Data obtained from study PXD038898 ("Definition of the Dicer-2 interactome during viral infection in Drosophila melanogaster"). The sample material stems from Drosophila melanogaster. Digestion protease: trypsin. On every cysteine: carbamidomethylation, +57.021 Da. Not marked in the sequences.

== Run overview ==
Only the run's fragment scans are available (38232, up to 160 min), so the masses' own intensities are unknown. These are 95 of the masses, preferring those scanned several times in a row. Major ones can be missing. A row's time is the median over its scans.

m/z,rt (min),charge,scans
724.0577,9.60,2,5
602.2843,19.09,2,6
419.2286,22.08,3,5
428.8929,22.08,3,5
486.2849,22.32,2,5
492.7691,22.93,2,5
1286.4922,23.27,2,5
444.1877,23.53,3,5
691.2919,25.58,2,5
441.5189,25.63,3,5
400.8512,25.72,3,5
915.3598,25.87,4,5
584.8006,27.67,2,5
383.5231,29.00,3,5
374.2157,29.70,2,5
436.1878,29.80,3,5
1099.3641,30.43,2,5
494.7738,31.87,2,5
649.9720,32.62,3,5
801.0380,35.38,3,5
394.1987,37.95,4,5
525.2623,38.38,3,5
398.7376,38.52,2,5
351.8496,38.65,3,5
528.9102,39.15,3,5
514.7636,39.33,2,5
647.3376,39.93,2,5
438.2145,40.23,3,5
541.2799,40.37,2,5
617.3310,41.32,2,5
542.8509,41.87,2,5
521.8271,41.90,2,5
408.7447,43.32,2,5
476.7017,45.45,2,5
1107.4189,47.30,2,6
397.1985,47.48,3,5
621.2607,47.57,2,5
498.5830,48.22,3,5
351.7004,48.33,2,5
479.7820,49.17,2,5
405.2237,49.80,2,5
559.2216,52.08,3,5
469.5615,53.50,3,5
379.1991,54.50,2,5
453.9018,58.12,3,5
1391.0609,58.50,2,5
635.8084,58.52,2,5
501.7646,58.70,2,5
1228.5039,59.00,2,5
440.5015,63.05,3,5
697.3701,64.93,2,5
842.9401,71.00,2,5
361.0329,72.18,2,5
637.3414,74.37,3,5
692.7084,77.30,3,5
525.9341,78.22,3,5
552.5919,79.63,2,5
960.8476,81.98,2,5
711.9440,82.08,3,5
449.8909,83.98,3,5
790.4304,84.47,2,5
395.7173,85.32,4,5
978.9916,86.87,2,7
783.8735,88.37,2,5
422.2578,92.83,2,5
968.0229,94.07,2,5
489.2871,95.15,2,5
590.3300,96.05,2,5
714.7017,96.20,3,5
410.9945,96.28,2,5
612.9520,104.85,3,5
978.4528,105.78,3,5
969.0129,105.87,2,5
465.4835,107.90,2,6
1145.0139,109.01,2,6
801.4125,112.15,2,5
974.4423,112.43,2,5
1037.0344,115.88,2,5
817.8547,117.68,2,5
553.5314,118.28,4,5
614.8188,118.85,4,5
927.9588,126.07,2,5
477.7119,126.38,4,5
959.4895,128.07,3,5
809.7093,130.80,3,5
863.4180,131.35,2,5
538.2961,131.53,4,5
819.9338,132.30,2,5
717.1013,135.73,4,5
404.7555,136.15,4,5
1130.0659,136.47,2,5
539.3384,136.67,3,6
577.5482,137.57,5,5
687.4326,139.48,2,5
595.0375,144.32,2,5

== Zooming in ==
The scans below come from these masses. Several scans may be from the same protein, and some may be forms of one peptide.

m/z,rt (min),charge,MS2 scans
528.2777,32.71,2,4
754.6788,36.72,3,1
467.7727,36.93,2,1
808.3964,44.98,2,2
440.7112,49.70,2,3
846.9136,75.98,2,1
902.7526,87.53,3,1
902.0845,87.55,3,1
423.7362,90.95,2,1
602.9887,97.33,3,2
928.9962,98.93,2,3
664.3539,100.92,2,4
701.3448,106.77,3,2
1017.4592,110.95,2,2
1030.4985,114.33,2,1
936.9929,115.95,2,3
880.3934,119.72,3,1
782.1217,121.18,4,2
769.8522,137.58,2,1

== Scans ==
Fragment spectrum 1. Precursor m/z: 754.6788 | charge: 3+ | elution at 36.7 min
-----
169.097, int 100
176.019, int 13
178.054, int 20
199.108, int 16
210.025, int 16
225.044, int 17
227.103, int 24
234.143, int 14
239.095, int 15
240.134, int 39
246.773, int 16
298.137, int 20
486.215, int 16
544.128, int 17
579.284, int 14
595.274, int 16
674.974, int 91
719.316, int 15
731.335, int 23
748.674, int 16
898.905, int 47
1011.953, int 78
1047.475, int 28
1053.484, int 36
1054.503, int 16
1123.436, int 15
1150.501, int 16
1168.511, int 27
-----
Marked peaks: b2 (169.10), int. PE-CO (199.11), int. PE (227.10), y2 (234.14), b3 (240.13), y5++ (298.14), y5 (595.27), p-H2O+++ (748.67), y18++ (898.91), y20++ (1011.95), y21++ (1047.48), y10 (1053.48), y11-H2O (1150.50), y11 (1168.51)
Likeliest peptide: APAPEAGDGKAEN[+0.9840]GSGEKMETSK 0.90
Source protein: Heat shock protein 27 (Hsp27, P02518)

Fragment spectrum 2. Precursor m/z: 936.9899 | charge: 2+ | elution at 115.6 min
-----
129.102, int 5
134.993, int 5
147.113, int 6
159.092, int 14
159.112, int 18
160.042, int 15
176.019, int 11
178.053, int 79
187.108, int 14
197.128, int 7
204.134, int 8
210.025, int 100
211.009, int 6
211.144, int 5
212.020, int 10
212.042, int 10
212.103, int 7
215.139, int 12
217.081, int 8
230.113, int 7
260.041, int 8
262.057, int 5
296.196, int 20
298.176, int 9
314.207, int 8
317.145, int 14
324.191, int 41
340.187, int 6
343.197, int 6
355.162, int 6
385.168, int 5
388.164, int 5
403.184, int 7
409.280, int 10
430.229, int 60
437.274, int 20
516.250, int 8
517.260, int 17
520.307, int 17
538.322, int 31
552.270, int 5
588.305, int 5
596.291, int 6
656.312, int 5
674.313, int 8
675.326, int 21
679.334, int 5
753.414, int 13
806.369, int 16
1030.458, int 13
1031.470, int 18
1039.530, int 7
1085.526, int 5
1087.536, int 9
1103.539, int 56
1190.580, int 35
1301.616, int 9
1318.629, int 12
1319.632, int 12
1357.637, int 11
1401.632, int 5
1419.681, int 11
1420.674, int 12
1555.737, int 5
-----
Marked peaks: y1-H2O (129.10), y1 (147.11), int. VLT-H2O (296.20), int. P[+15.9949]AI (298.18), int. VLT (314.21), int. TQS (317.15), b3-NH3 (324.19), int. LTQ (343.20), y4 (430.23), b4-NH3 (437.27), int. P[+15.9949]AIMS (516.25), y5 (517.26), b5-NH3 (538.32), y11++ (552.27), y7 (675.33), b7-NH3 (753.41), y8 (806.37), y11-H2O (1085.53), y11 (1103.54), y12 (1190.58), y13 (1318.63), y13 isotope (1319.63), y14 (1419.68), y14 isotope (1420.67)
Likeliest peptide: QIVLTQSP[+15.9949]AIMSASPGQ[+0.9840]K 0.85; or QIVLTQSPAIM[+15.9949]SASPGQ[+0.9840]K 0.15
Same sequence; the site is what is uncertain.

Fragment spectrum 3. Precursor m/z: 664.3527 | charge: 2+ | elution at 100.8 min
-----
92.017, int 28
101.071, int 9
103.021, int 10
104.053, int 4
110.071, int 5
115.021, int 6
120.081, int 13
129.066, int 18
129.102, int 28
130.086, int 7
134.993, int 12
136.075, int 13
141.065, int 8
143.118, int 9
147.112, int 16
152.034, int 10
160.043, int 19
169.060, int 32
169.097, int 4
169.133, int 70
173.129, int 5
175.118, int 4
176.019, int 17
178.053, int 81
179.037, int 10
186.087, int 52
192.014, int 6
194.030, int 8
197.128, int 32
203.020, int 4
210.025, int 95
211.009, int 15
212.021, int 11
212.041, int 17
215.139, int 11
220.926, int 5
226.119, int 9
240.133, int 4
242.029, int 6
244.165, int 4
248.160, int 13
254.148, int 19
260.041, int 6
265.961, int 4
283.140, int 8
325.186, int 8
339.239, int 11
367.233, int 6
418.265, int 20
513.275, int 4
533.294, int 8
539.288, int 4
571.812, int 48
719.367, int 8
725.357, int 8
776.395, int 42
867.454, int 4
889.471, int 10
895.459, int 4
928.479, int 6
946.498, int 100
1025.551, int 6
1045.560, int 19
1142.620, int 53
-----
Marked peaks: imm(Q) (101.07), y1-H2O (129.10), y1-NH3 (130.09), y1 (147.11), b2-NH3 (169.06), b2 (186.09), y2 (248.16), int. PVG (254.15), b3 (283.14), int. QPV (325.19), int. PVGL (367.23), y4 (418.27), y5 (533.29), y11++ (571.81), y6 (719.37), y7 (776.40), y8 (889.47), y9-H2O (928.48), y9 (946.50), y10 (1045.56), y11 (1142.62)
Likeliest peptide: GQPVGLGWDGITK 0.99
Source protein: Tropomodulin, isoform N (tmod, A0A0B4K6N4)

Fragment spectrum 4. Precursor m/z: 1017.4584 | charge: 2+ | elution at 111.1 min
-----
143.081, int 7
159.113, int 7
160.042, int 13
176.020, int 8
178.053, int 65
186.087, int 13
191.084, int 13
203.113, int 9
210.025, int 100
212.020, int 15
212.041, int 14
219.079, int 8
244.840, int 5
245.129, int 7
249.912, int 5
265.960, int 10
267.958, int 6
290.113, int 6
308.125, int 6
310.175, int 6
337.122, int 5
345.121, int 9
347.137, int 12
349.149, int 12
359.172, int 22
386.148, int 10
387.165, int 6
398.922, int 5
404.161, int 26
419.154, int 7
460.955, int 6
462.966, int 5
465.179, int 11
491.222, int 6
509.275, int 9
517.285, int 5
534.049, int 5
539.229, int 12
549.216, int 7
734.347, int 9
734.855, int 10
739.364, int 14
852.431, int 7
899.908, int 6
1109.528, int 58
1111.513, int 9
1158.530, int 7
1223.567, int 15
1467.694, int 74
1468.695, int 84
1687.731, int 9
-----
Marked peaks: a2 (191.08), b2 (219.08), y2 (310.18), b3 (347.14), int. QGY (349.15), int. PFN (359.17), b4-H2O (386.15), b4 (404.16), y4 (509.28), b5-H2O (549.22), y12++ (734.35), y12++ isotope (734.86), y6 (739.36), y7 (852.43), y15-NH3++ (899.91), y9 (1109.53), y10 (1223.57), y12 (1467.69), y12 isotope (1468.70)
Likeliest peptide: SMQGYPFNPCLTEAQYK 0.99
Source protein: Arginine kinase 1 (Argk1, P48610)

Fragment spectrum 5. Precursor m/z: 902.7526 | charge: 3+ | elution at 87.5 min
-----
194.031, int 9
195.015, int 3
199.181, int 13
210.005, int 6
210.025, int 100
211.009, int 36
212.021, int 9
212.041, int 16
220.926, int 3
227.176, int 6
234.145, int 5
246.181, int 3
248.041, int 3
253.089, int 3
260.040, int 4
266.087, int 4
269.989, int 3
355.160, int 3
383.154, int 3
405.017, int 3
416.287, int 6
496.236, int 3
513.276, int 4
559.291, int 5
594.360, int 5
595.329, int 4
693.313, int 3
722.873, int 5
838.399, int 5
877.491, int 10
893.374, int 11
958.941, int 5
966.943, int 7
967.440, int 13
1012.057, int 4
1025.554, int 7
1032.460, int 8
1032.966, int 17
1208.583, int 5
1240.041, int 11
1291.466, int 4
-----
Marked peaks: a2 (199.18), b2 (227.18), y2 (246.18), y4 (416.29), b5-NH3 (496.24), y14++ (722.87), y18++ (966.94), y18++ isotope (967.44), y19++ (1032.46), y19++ isotope (1032.97)
Likeliest peptide: LLDGNQMEEDDNSSDVSRPADAVVK with an M+2 precursor 0.85
Source protein: Hexamethylene bisacetamide inducible, isoform B (Hexim, Q8INF6)

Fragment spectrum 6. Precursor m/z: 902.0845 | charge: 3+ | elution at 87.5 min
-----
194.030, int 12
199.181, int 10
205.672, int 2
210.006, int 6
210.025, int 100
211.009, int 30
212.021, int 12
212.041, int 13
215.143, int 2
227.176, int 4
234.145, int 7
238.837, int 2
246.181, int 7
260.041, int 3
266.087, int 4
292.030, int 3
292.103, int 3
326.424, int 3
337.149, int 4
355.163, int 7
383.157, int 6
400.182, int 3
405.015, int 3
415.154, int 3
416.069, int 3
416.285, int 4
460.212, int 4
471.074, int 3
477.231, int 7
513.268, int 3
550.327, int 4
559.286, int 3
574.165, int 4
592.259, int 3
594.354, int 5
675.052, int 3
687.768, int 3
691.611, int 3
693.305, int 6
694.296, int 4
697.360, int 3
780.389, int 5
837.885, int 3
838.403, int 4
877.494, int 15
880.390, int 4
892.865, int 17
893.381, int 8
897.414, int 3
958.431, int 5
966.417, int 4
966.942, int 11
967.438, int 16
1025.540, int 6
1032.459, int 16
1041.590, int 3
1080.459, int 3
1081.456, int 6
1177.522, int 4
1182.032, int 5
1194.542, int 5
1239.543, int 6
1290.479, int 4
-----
Marked peaks: a2 (199.18), b2 (227.18), y2 (246.18), y4 (416.29), b5 (513.27), y15++ (780.39), y16++ (837.89), y18-NH3++ (958.43), y18++ (966.94), y18++ isotope (967.44), y19++ (1032.46), y10 (1041.59), y22++ (1182.03), y23++ (1239.54)
Likeliest peptide: LLDGNQMEEDDNSSDVSRPADAVVK 0.90
Source protein: Hexamethylene bisacetamide inducible, isoform B (Hexim, Q8INF6)

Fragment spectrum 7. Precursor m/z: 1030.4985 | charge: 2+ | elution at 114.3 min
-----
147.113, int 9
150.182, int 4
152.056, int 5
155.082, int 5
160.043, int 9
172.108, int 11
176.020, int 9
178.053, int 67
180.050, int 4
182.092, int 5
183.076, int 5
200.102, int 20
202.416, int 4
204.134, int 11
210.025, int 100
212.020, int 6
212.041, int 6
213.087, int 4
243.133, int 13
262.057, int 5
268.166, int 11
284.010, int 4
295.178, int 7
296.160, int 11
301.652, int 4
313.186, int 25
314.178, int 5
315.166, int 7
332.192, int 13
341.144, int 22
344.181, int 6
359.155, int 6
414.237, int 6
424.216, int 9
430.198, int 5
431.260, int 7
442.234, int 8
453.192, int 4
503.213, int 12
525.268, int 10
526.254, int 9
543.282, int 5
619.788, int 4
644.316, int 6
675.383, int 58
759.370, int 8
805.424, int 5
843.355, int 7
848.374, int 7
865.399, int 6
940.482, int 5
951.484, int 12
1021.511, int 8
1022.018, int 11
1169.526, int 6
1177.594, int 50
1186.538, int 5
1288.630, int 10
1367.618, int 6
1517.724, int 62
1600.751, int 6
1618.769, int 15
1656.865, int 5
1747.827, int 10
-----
Marked peaks: y1 (147.11), a2 (172.11), b2-H2O (182.09), b2-NH3 (183.08), b2 (200.10), y2 (204.13), int. PD (213.09), int. IE (243.13), b3-H2O (295.18), b3-NH3 (296.16), b3 (313.19), y3-NH3 (315.17), y3 (332.19), int. PDQ (341.14), int. IET (344.18), y4-NH3 (414.24), b4-H2O (424.22), y4 (431.26), b4 (442.23), int. PEFE (503.21), b5-H2O (525.27), b5-NH3 (526.25), b5 (543.28), y11-H2O++ (644.32), y6 (675.38), y13++ (759.37), b8-H2O (865.40), y8 (951.48), p-H2O++ (1021.51), p-H2O++ isotope (1022.02), y10 (1177.59), y11-NH3 (1288.63), b12-H2O (1367.62), y13 (1517.72), y14-H2O (1600.75), y14 (1618.77), y15 (1747.83)
Likeliest peptide: QAIETPDQPEFEPFVQGK 0.99
Source protein: Tropomodulin, isoform N (tmod, A0A0B4K6N4)

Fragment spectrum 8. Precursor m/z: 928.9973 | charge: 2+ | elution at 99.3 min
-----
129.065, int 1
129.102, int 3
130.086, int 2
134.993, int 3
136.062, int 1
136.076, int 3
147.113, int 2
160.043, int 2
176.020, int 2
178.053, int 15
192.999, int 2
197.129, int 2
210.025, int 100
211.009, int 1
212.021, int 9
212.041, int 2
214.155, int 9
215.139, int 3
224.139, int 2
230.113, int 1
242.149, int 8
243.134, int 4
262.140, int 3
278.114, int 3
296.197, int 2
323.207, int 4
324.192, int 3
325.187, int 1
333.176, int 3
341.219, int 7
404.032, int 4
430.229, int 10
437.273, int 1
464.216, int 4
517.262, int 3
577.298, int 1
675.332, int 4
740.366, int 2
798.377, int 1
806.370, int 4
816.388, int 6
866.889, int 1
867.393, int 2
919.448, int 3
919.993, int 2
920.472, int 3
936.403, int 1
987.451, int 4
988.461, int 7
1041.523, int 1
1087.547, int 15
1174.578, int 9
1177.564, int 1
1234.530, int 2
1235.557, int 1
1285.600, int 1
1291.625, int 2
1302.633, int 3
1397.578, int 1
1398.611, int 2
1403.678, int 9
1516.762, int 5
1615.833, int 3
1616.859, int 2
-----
Against scan 2, the neutral mass is about 15.99 Da lighter. Shared peaks include that scan's y1, y4, y5, y7 and y8. Shifted by that mass: scan 2's y11 to 1087.55, y12 to 1174.58, y13 to 1302.63, y14 to 1403.68.
Marked peaks: y1-H2O (129.10), y1-NH3 (130.09), y1 (147.11), a2 (214.16), b2-H2O (224.14), b2 (242.15), b3-H2O (323.21), b3-NH3 (324.19), y3 (333.18), b3 (341.22), y4 (430.23), b4-NH3 (437.27), y5 (517.26), y7 (675.33), y8 (806.37), y9 (919.45), p-H2O++ (919.99), p-NH3++ (920.47), y11 (1087.55), y12 (1174.58), y13-NH3 (1285.60), y13 (1302.63), y14 (1403.68), y15 (1516.76), y16 (1615.83)
Likeliest peptide: QIVLTQSPAIMSASPGQ[+0.9840]K 0.95

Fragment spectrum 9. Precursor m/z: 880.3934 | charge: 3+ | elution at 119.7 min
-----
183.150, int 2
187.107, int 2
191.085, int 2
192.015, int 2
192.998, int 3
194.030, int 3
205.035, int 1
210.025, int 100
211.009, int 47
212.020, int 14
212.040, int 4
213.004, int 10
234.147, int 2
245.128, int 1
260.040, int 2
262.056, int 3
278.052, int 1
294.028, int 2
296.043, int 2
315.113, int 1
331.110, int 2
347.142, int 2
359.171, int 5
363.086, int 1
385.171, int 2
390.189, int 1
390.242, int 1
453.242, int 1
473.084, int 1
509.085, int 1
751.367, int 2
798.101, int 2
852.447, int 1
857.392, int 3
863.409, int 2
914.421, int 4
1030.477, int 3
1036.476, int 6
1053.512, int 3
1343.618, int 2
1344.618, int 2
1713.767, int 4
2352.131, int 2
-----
Marked peaks: a2 (191.09), y2 (234.15), b3 (347.14), y6 (751.37), y14++ (857.39), y7 (914.42), y17++ (1036.48), y11 (1343.62), y11 isotope (1344.62), y14 (1713.77)
Likeliest peptide: SMQGYPFNPCLTEAQYKEMESK with an M+1 precursor 0.90
Source protein: Arginine kinase 1 (Argk1, P48610)

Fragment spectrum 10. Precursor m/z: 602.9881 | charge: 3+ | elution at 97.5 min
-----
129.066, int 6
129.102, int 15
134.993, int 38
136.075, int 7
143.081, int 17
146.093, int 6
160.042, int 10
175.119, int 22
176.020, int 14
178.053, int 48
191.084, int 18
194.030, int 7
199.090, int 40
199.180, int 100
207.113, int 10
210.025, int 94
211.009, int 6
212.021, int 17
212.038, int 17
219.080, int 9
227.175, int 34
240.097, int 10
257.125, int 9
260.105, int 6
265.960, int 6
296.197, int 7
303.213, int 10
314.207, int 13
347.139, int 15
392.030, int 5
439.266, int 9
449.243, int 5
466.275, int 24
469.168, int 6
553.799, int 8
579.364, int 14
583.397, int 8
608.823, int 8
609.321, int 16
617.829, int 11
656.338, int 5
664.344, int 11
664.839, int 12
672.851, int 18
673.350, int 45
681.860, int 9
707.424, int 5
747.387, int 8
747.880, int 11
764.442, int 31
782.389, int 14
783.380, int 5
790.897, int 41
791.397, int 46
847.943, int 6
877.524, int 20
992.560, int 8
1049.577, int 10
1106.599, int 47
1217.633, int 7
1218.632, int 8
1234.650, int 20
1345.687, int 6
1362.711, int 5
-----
Marked peaks: imm(Y) (136.08), y1 (175.12), int. SM-CO (191.08), a2 (199.18), int. SM (219.08), b2 (227.18), int. QQ (257.13), int. MQ (260.11), b3-H2O (296.20), y2 (303.21), b3 (314.21), int. SMQ (347.14), y7++ (439.27), y3-NH3 (449.24), y3 (466.28), y10++ (553.80), y4 (579.36), y11-H2O++ (608.82), y11-NH3++ (609.32), y11++ (617.83), y12-H2O++ (672.85), y12-NH3++ (673.35), y12++ (681.86), y5 (707.42), y13++ (747.39), y6 (764.44), y14-NH3++ (782.39), y14++ (790.90), y14++ isotope (791.40), y7 (877.52), y8 (992.56), y9 (1049.58), y10 (1106.60), y11-NH3 (1217.63), y11-NH3 isotope (1218.63), y11 (1234.65), y12-NH3 (1345.69), y12 (1362.71)
Likeliest peptide: IISMQQGGDLGQIYKR 0.99
Source protein: Arginine kinase 1 (Argk1, P48610)

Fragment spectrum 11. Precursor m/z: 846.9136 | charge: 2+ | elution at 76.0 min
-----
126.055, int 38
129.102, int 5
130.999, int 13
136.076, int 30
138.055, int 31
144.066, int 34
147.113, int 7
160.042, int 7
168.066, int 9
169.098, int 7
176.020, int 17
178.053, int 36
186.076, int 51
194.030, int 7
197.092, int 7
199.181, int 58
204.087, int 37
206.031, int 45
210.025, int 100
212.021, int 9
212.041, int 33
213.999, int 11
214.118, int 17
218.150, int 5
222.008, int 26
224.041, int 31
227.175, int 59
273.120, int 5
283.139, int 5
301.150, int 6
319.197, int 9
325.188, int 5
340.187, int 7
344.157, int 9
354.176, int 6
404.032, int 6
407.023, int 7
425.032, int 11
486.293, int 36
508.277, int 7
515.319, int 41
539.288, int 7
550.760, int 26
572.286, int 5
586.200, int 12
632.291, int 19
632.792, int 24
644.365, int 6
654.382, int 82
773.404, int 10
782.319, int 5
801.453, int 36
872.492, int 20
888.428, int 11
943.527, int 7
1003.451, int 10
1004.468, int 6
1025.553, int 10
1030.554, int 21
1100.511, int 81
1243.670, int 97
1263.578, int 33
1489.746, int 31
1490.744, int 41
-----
Marked peaks: y1-H2O (129.10), imm(Y) (136.08), HexNAc fragment oxonium (138.06), HexNAc fragment oxonium (144.07), y1 (147.11), HexNAc-2H2O oxonium (168.07), HexNAc-H2O oxonium (186.08), a2 (199.18), HexNAc oxonium (204.09), y2 (218.15), b2 (227.18), y3 (319.20), y5 (515.32), y10++ (550.76), int. PDDEE (586.20), y11++ (632.29), y11++ isotope (632.79), y6 (644.37), y7 (773.40), y8 (888.43), y9 (1003.45), y10 (1100.51), y11 (1263.58), Y0 (1489.75), Y0 isotope (1490.74)
Likeliest peptide: IIYPDDEEPVT[+203.0794]AK 0.90
Source protein: IP16948p (A1A6R8)

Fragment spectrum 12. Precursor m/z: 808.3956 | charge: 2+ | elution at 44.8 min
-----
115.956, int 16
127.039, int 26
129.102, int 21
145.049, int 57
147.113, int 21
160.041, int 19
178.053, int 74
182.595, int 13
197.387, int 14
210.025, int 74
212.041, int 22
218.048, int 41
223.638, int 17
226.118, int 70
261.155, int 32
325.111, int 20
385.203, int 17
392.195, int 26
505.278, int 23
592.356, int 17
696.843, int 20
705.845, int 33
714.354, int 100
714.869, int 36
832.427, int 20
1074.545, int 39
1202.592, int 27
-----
Marked peaks: y1-H2O (129.10), y1 (147.11), y2 (261.16), y3 (392.20), y4 (505.28), y12-NH3++ (705.85), y12++ (714.35), y7 (832.43), y10 (1202.59)
Likeliest peptide: STPQQNQQQALMNK 0.99
Source protein: Smooth, isoform T (sm, A0A0B4K7I2)

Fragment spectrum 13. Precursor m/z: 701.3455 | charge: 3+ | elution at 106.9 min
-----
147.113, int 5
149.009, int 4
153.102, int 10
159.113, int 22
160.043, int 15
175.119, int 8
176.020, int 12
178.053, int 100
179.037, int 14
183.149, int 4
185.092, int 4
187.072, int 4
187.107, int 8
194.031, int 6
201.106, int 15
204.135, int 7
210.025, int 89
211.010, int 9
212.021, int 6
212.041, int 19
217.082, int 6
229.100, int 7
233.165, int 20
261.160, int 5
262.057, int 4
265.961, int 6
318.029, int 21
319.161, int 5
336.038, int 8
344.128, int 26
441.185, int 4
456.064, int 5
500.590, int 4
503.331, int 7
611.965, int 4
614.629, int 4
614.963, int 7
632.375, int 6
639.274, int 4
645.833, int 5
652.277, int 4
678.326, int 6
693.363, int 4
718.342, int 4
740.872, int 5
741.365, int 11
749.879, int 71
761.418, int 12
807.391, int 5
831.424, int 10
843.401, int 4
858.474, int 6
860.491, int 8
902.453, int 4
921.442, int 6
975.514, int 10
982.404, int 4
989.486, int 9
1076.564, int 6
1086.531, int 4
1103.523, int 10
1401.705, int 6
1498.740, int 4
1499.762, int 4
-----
Marked peaks: y1 (175.12), a2 (233.17), b2 (261.16), int. PMD (344.13), y4 (503.33), y16+++ (614.63), y16+++ isotope (614.96), y5 (632.38), int. PPNNTD (639.27), int. PMDPPN (652.28), y13-H2O++ (740.87), y13-NH3++ (741.37), y13++ (749.88), y6 (761.42), y14++ (807.39), y7 (860.49), y16++ (921.44), y8 (975.51), y9 (1076.56), y12 (1401.71), y13 (1498.74)
Likeliest peptide: LFPMDPPNNTDVEESIKR 0.99
Source protein: Tropomodulin, isoform N (tmod, A0A0B4K6N4)

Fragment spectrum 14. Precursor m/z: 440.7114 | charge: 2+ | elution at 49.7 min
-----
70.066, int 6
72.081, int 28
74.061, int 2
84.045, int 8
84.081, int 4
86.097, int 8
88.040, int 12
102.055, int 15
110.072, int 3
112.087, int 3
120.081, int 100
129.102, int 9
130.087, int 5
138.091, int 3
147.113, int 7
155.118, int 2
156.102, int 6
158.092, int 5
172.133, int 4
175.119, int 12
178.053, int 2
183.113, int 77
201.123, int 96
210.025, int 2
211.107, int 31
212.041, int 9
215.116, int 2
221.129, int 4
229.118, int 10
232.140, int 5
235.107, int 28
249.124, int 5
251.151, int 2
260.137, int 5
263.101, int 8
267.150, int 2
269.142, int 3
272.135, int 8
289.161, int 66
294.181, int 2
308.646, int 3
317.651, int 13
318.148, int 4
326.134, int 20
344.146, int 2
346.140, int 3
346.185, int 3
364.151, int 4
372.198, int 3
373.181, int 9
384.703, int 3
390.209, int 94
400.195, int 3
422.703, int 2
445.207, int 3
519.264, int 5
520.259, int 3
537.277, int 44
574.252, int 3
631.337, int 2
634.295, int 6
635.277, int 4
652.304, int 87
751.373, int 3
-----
Marked peaks: imm(V) (72.08), imm(T) (74.06), imm(E-H2O) (84.05), imm(D) (88.04), a1 (102.06), imm(R-NH3) (112.09), imm(F) (120.08), y1-NH3 (158.09), y1 (175.12), a2 (201.12), b2-H2O (211.11), y2-NH3 (215.12), int. FT-CO (221.13), b2 (229.12), y2 (232.14), int. DF-CO (235.11), int. FT (249.12), y5-H2O++ (260.14), int. DF (263.10), y5++ (269.14), y3-NH3 (272.14), y3 (289.16), y6-H2O++ (317.65), b3-H2O (326.13), b3 (344.15), int. DFT-H2O (346.14), int. DFT (364.15), y4-H2O (372.20), y4-NH3 (373.18), y4 (390.21), y5-H2O (519.26), y5 (537.28), b5-H2O (574.25), y6-H2O (634.30), y6-NH3 (635.28), y6 (652.30), y7 (751.37)
Likeliest peptide: EVDFTGGR 0.99
Source protein: IP16948p (A1A6R8)

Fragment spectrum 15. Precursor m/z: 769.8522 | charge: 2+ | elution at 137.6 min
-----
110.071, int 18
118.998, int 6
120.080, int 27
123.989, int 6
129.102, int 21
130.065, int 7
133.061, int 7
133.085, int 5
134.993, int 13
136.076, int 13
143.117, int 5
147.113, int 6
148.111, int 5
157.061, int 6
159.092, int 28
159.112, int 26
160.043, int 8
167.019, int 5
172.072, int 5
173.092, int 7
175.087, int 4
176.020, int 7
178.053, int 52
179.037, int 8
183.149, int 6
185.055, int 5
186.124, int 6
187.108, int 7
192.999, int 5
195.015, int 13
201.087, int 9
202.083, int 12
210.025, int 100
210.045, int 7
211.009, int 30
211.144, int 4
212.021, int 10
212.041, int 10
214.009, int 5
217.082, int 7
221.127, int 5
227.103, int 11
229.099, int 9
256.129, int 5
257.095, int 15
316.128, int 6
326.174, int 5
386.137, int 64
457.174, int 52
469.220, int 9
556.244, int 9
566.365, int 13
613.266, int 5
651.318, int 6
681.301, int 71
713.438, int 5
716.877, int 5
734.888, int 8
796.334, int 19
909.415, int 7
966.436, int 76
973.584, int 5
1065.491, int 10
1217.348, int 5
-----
Marked peaks: imm(Y) (136.08), y3 (469.22), y5 (681.30), y6 (796.33), y7 (909.42), y8 (966.44), y9 (1065.49)
Likeliest peptide: CLEAVGLDPDMYR 0.99
Source protein: Isoform 11e of Myosin heavy chain, muscle (Mhc, P05661-13)

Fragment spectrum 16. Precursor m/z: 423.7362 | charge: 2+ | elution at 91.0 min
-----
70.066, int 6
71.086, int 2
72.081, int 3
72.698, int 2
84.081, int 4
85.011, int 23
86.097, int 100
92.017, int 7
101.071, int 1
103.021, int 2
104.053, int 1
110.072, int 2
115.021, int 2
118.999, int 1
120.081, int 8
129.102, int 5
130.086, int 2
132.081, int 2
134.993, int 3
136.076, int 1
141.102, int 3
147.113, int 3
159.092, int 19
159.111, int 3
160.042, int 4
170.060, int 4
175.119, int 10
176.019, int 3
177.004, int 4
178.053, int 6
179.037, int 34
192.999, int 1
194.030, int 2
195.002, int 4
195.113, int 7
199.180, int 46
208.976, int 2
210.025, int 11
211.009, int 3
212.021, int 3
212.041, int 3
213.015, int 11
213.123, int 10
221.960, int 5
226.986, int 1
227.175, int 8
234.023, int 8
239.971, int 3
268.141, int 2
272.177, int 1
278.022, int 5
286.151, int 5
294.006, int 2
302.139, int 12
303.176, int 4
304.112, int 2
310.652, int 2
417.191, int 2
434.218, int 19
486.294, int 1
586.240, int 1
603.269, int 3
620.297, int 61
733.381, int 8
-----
Marked peaks: nothing assigned
Likeliest peptide: unassigned

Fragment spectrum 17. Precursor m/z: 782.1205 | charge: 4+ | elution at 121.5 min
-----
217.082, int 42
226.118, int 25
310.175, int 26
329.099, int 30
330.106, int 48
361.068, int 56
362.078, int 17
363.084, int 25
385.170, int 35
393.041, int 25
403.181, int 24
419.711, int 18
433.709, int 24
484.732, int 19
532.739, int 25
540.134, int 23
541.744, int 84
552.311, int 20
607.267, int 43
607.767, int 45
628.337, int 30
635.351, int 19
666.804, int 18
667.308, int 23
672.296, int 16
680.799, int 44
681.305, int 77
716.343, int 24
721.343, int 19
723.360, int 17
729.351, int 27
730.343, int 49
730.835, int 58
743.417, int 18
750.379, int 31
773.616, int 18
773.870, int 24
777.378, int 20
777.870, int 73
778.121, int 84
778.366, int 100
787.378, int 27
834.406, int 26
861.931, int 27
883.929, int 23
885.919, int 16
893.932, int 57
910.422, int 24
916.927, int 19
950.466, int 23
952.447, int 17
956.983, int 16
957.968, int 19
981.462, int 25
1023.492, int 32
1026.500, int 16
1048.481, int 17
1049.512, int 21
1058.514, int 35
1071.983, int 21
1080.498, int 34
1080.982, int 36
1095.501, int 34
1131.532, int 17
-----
Marked peaks: nothing assigned
Likeliest peptide: unassigned

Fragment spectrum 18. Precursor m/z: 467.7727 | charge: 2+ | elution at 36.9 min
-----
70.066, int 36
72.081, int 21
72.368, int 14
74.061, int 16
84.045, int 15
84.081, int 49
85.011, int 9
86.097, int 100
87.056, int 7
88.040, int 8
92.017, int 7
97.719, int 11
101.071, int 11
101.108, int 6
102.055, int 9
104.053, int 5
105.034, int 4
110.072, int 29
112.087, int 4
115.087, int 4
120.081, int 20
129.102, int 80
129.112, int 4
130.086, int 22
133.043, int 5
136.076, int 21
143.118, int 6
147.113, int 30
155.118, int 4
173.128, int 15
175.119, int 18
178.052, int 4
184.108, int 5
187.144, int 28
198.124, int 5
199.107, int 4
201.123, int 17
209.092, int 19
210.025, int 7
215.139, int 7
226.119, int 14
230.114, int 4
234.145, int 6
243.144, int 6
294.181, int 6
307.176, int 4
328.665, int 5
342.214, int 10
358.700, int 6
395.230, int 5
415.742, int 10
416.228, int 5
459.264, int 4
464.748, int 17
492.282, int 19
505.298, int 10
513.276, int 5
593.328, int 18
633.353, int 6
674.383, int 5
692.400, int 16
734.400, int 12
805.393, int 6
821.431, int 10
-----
Marked peaks: imm(P) (70.07), imm(V) (72.08), imm(T) (74.06), imm(K-NH3) (84.08), a1 (87.06), imm(K) (101.11), imm(F) (120.08), y1-H2O (129.10), y1-NH3 (130.09), y1 (147.11), b2-NH3 (226.12), b2 (243.14), y2 (294.18), b3 (342.21), y3 (395.23), p-NH3++ (459.26), y4 (492.28), y5 (593.33), y6-H2O (674.38), y6 (692.40)
Likeliest peptide: NKVTPTFK 0.99
Source protein: Arginine kinase 1 (Argk1, P48610)

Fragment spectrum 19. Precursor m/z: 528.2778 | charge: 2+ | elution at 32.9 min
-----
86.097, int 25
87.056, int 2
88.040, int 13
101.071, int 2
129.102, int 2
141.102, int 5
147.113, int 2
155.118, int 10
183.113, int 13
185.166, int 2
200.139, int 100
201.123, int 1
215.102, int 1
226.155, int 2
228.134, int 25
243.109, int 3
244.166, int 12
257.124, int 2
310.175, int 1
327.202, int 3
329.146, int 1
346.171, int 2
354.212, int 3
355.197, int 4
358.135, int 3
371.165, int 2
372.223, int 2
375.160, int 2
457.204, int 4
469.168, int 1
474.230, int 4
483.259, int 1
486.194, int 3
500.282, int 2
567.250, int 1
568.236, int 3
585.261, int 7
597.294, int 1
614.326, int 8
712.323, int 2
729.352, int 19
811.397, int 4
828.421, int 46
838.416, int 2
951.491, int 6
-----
Marked peaks: imm(L/I) (86.10), a1 (87.06), imm(D) (88.04), imm(Q) (101.07), y1-H2O (129.10), y1 (147.11), a2 (200.14), int. VD (215.10), y2-H2O (226.16), b2 (228.13), int. NQ (243.11), y2 (244.17), int. QQ (257.12), b3-NH3 (310.18), b3 (327.20), int. VDN (329.15), y3-H2O (354.21), y3-NH3 (355.20), int. DNQ (358.14), int. NQQ (371.17), y3 (372.22), int. VDNQ (457.20), y4-NH3 (483.26), int. DNQQ (486.19), y4 (500.28), y5-NH3 (597.29), y5 (614.33), y6-NH3 (712.32), y6 (729.35), y7-NH3 (811.40), y7 (828.42)
Likeliest peptide: NIVDNQQPK 0.99
Source protein: IP16948p (A1A6R8)

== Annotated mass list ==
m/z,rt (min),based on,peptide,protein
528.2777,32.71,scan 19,NIVDNQQPK,IP16948p (A1A6R8)
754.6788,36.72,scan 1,APAPEAGDGKAEN[+0.9840]GSGEKMETSK,Hsp27
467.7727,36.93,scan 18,NKVTPTFK,Argk1
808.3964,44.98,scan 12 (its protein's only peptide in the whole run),STPQQNQQQALMNK,"Smooth, isoform T (A0A0B4K7I2) (rests on one peptide)"
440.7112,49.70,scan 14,EVDFTGGR,IP16948p (A1A6R8)
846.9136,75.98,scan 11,IIYPDDEEPVT[+203.0794]AK,IP16948p (A1A6R8)
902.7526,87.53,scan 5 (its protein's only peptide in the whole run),LLDGNQMEEDDNSSDVSRPADAVVK with an M+2 precursor,Hexim (rests on one peptide)
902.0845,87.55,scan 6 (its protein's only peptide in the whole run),LLDGNQMEEDDNSSDVSRPADAVVK,Hexim (rests on one peptide)
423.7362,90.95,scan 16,unlabelled,-
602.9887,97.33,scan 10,IISMQQGGDLGQIYKR,Argk1
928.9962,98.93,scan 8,QIVLTQSPAIMSASPGQ[+0.9840]K,-
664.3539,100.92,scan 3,GQPVGLGWDGITK,tmod
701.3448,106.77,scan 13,LFPMDPPNNTDVEESIKR,tmod
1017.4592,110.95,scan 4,SMQGYPFNPCLTEAQYK,Argk1
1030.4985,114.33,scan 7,QAIETPDQPEFEPFVQGK,tmod
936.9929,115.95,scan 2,QIVLTQSP[+15.9949]AIMSASPGQ[+0.9840]K (site uncertain),-
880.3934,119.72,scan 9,SMQGYPFNPCLTEAQYKEMESK with an M+1 precursor,Argk1
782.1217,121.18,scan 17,unlabelled,-
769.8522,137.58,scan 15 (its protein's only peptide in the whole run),CLEAVGLDPDMYR,Mhc (rests on one peptide)

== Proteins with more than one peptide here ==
- Scans 3, 7 and 13: 3 peptides of Tropomodulin, isoform N (tmod, A0A0B4K6N4). These scans cover residues 159-176, 244-256 and 262-279 of its 567 residues.
- Scans 4, 9, 10 and 18: 4 peptides of Arginine kinase 1 (Argk1, P48610). These scans cover residues 40-47, 130-151 and 230-245 of its 356 residues.
- Scans 11, 14 and 19: 3 peptides of IP16948p (A1A6R8). These scans cover residues 22-29 and 112-133 of its 196 residues.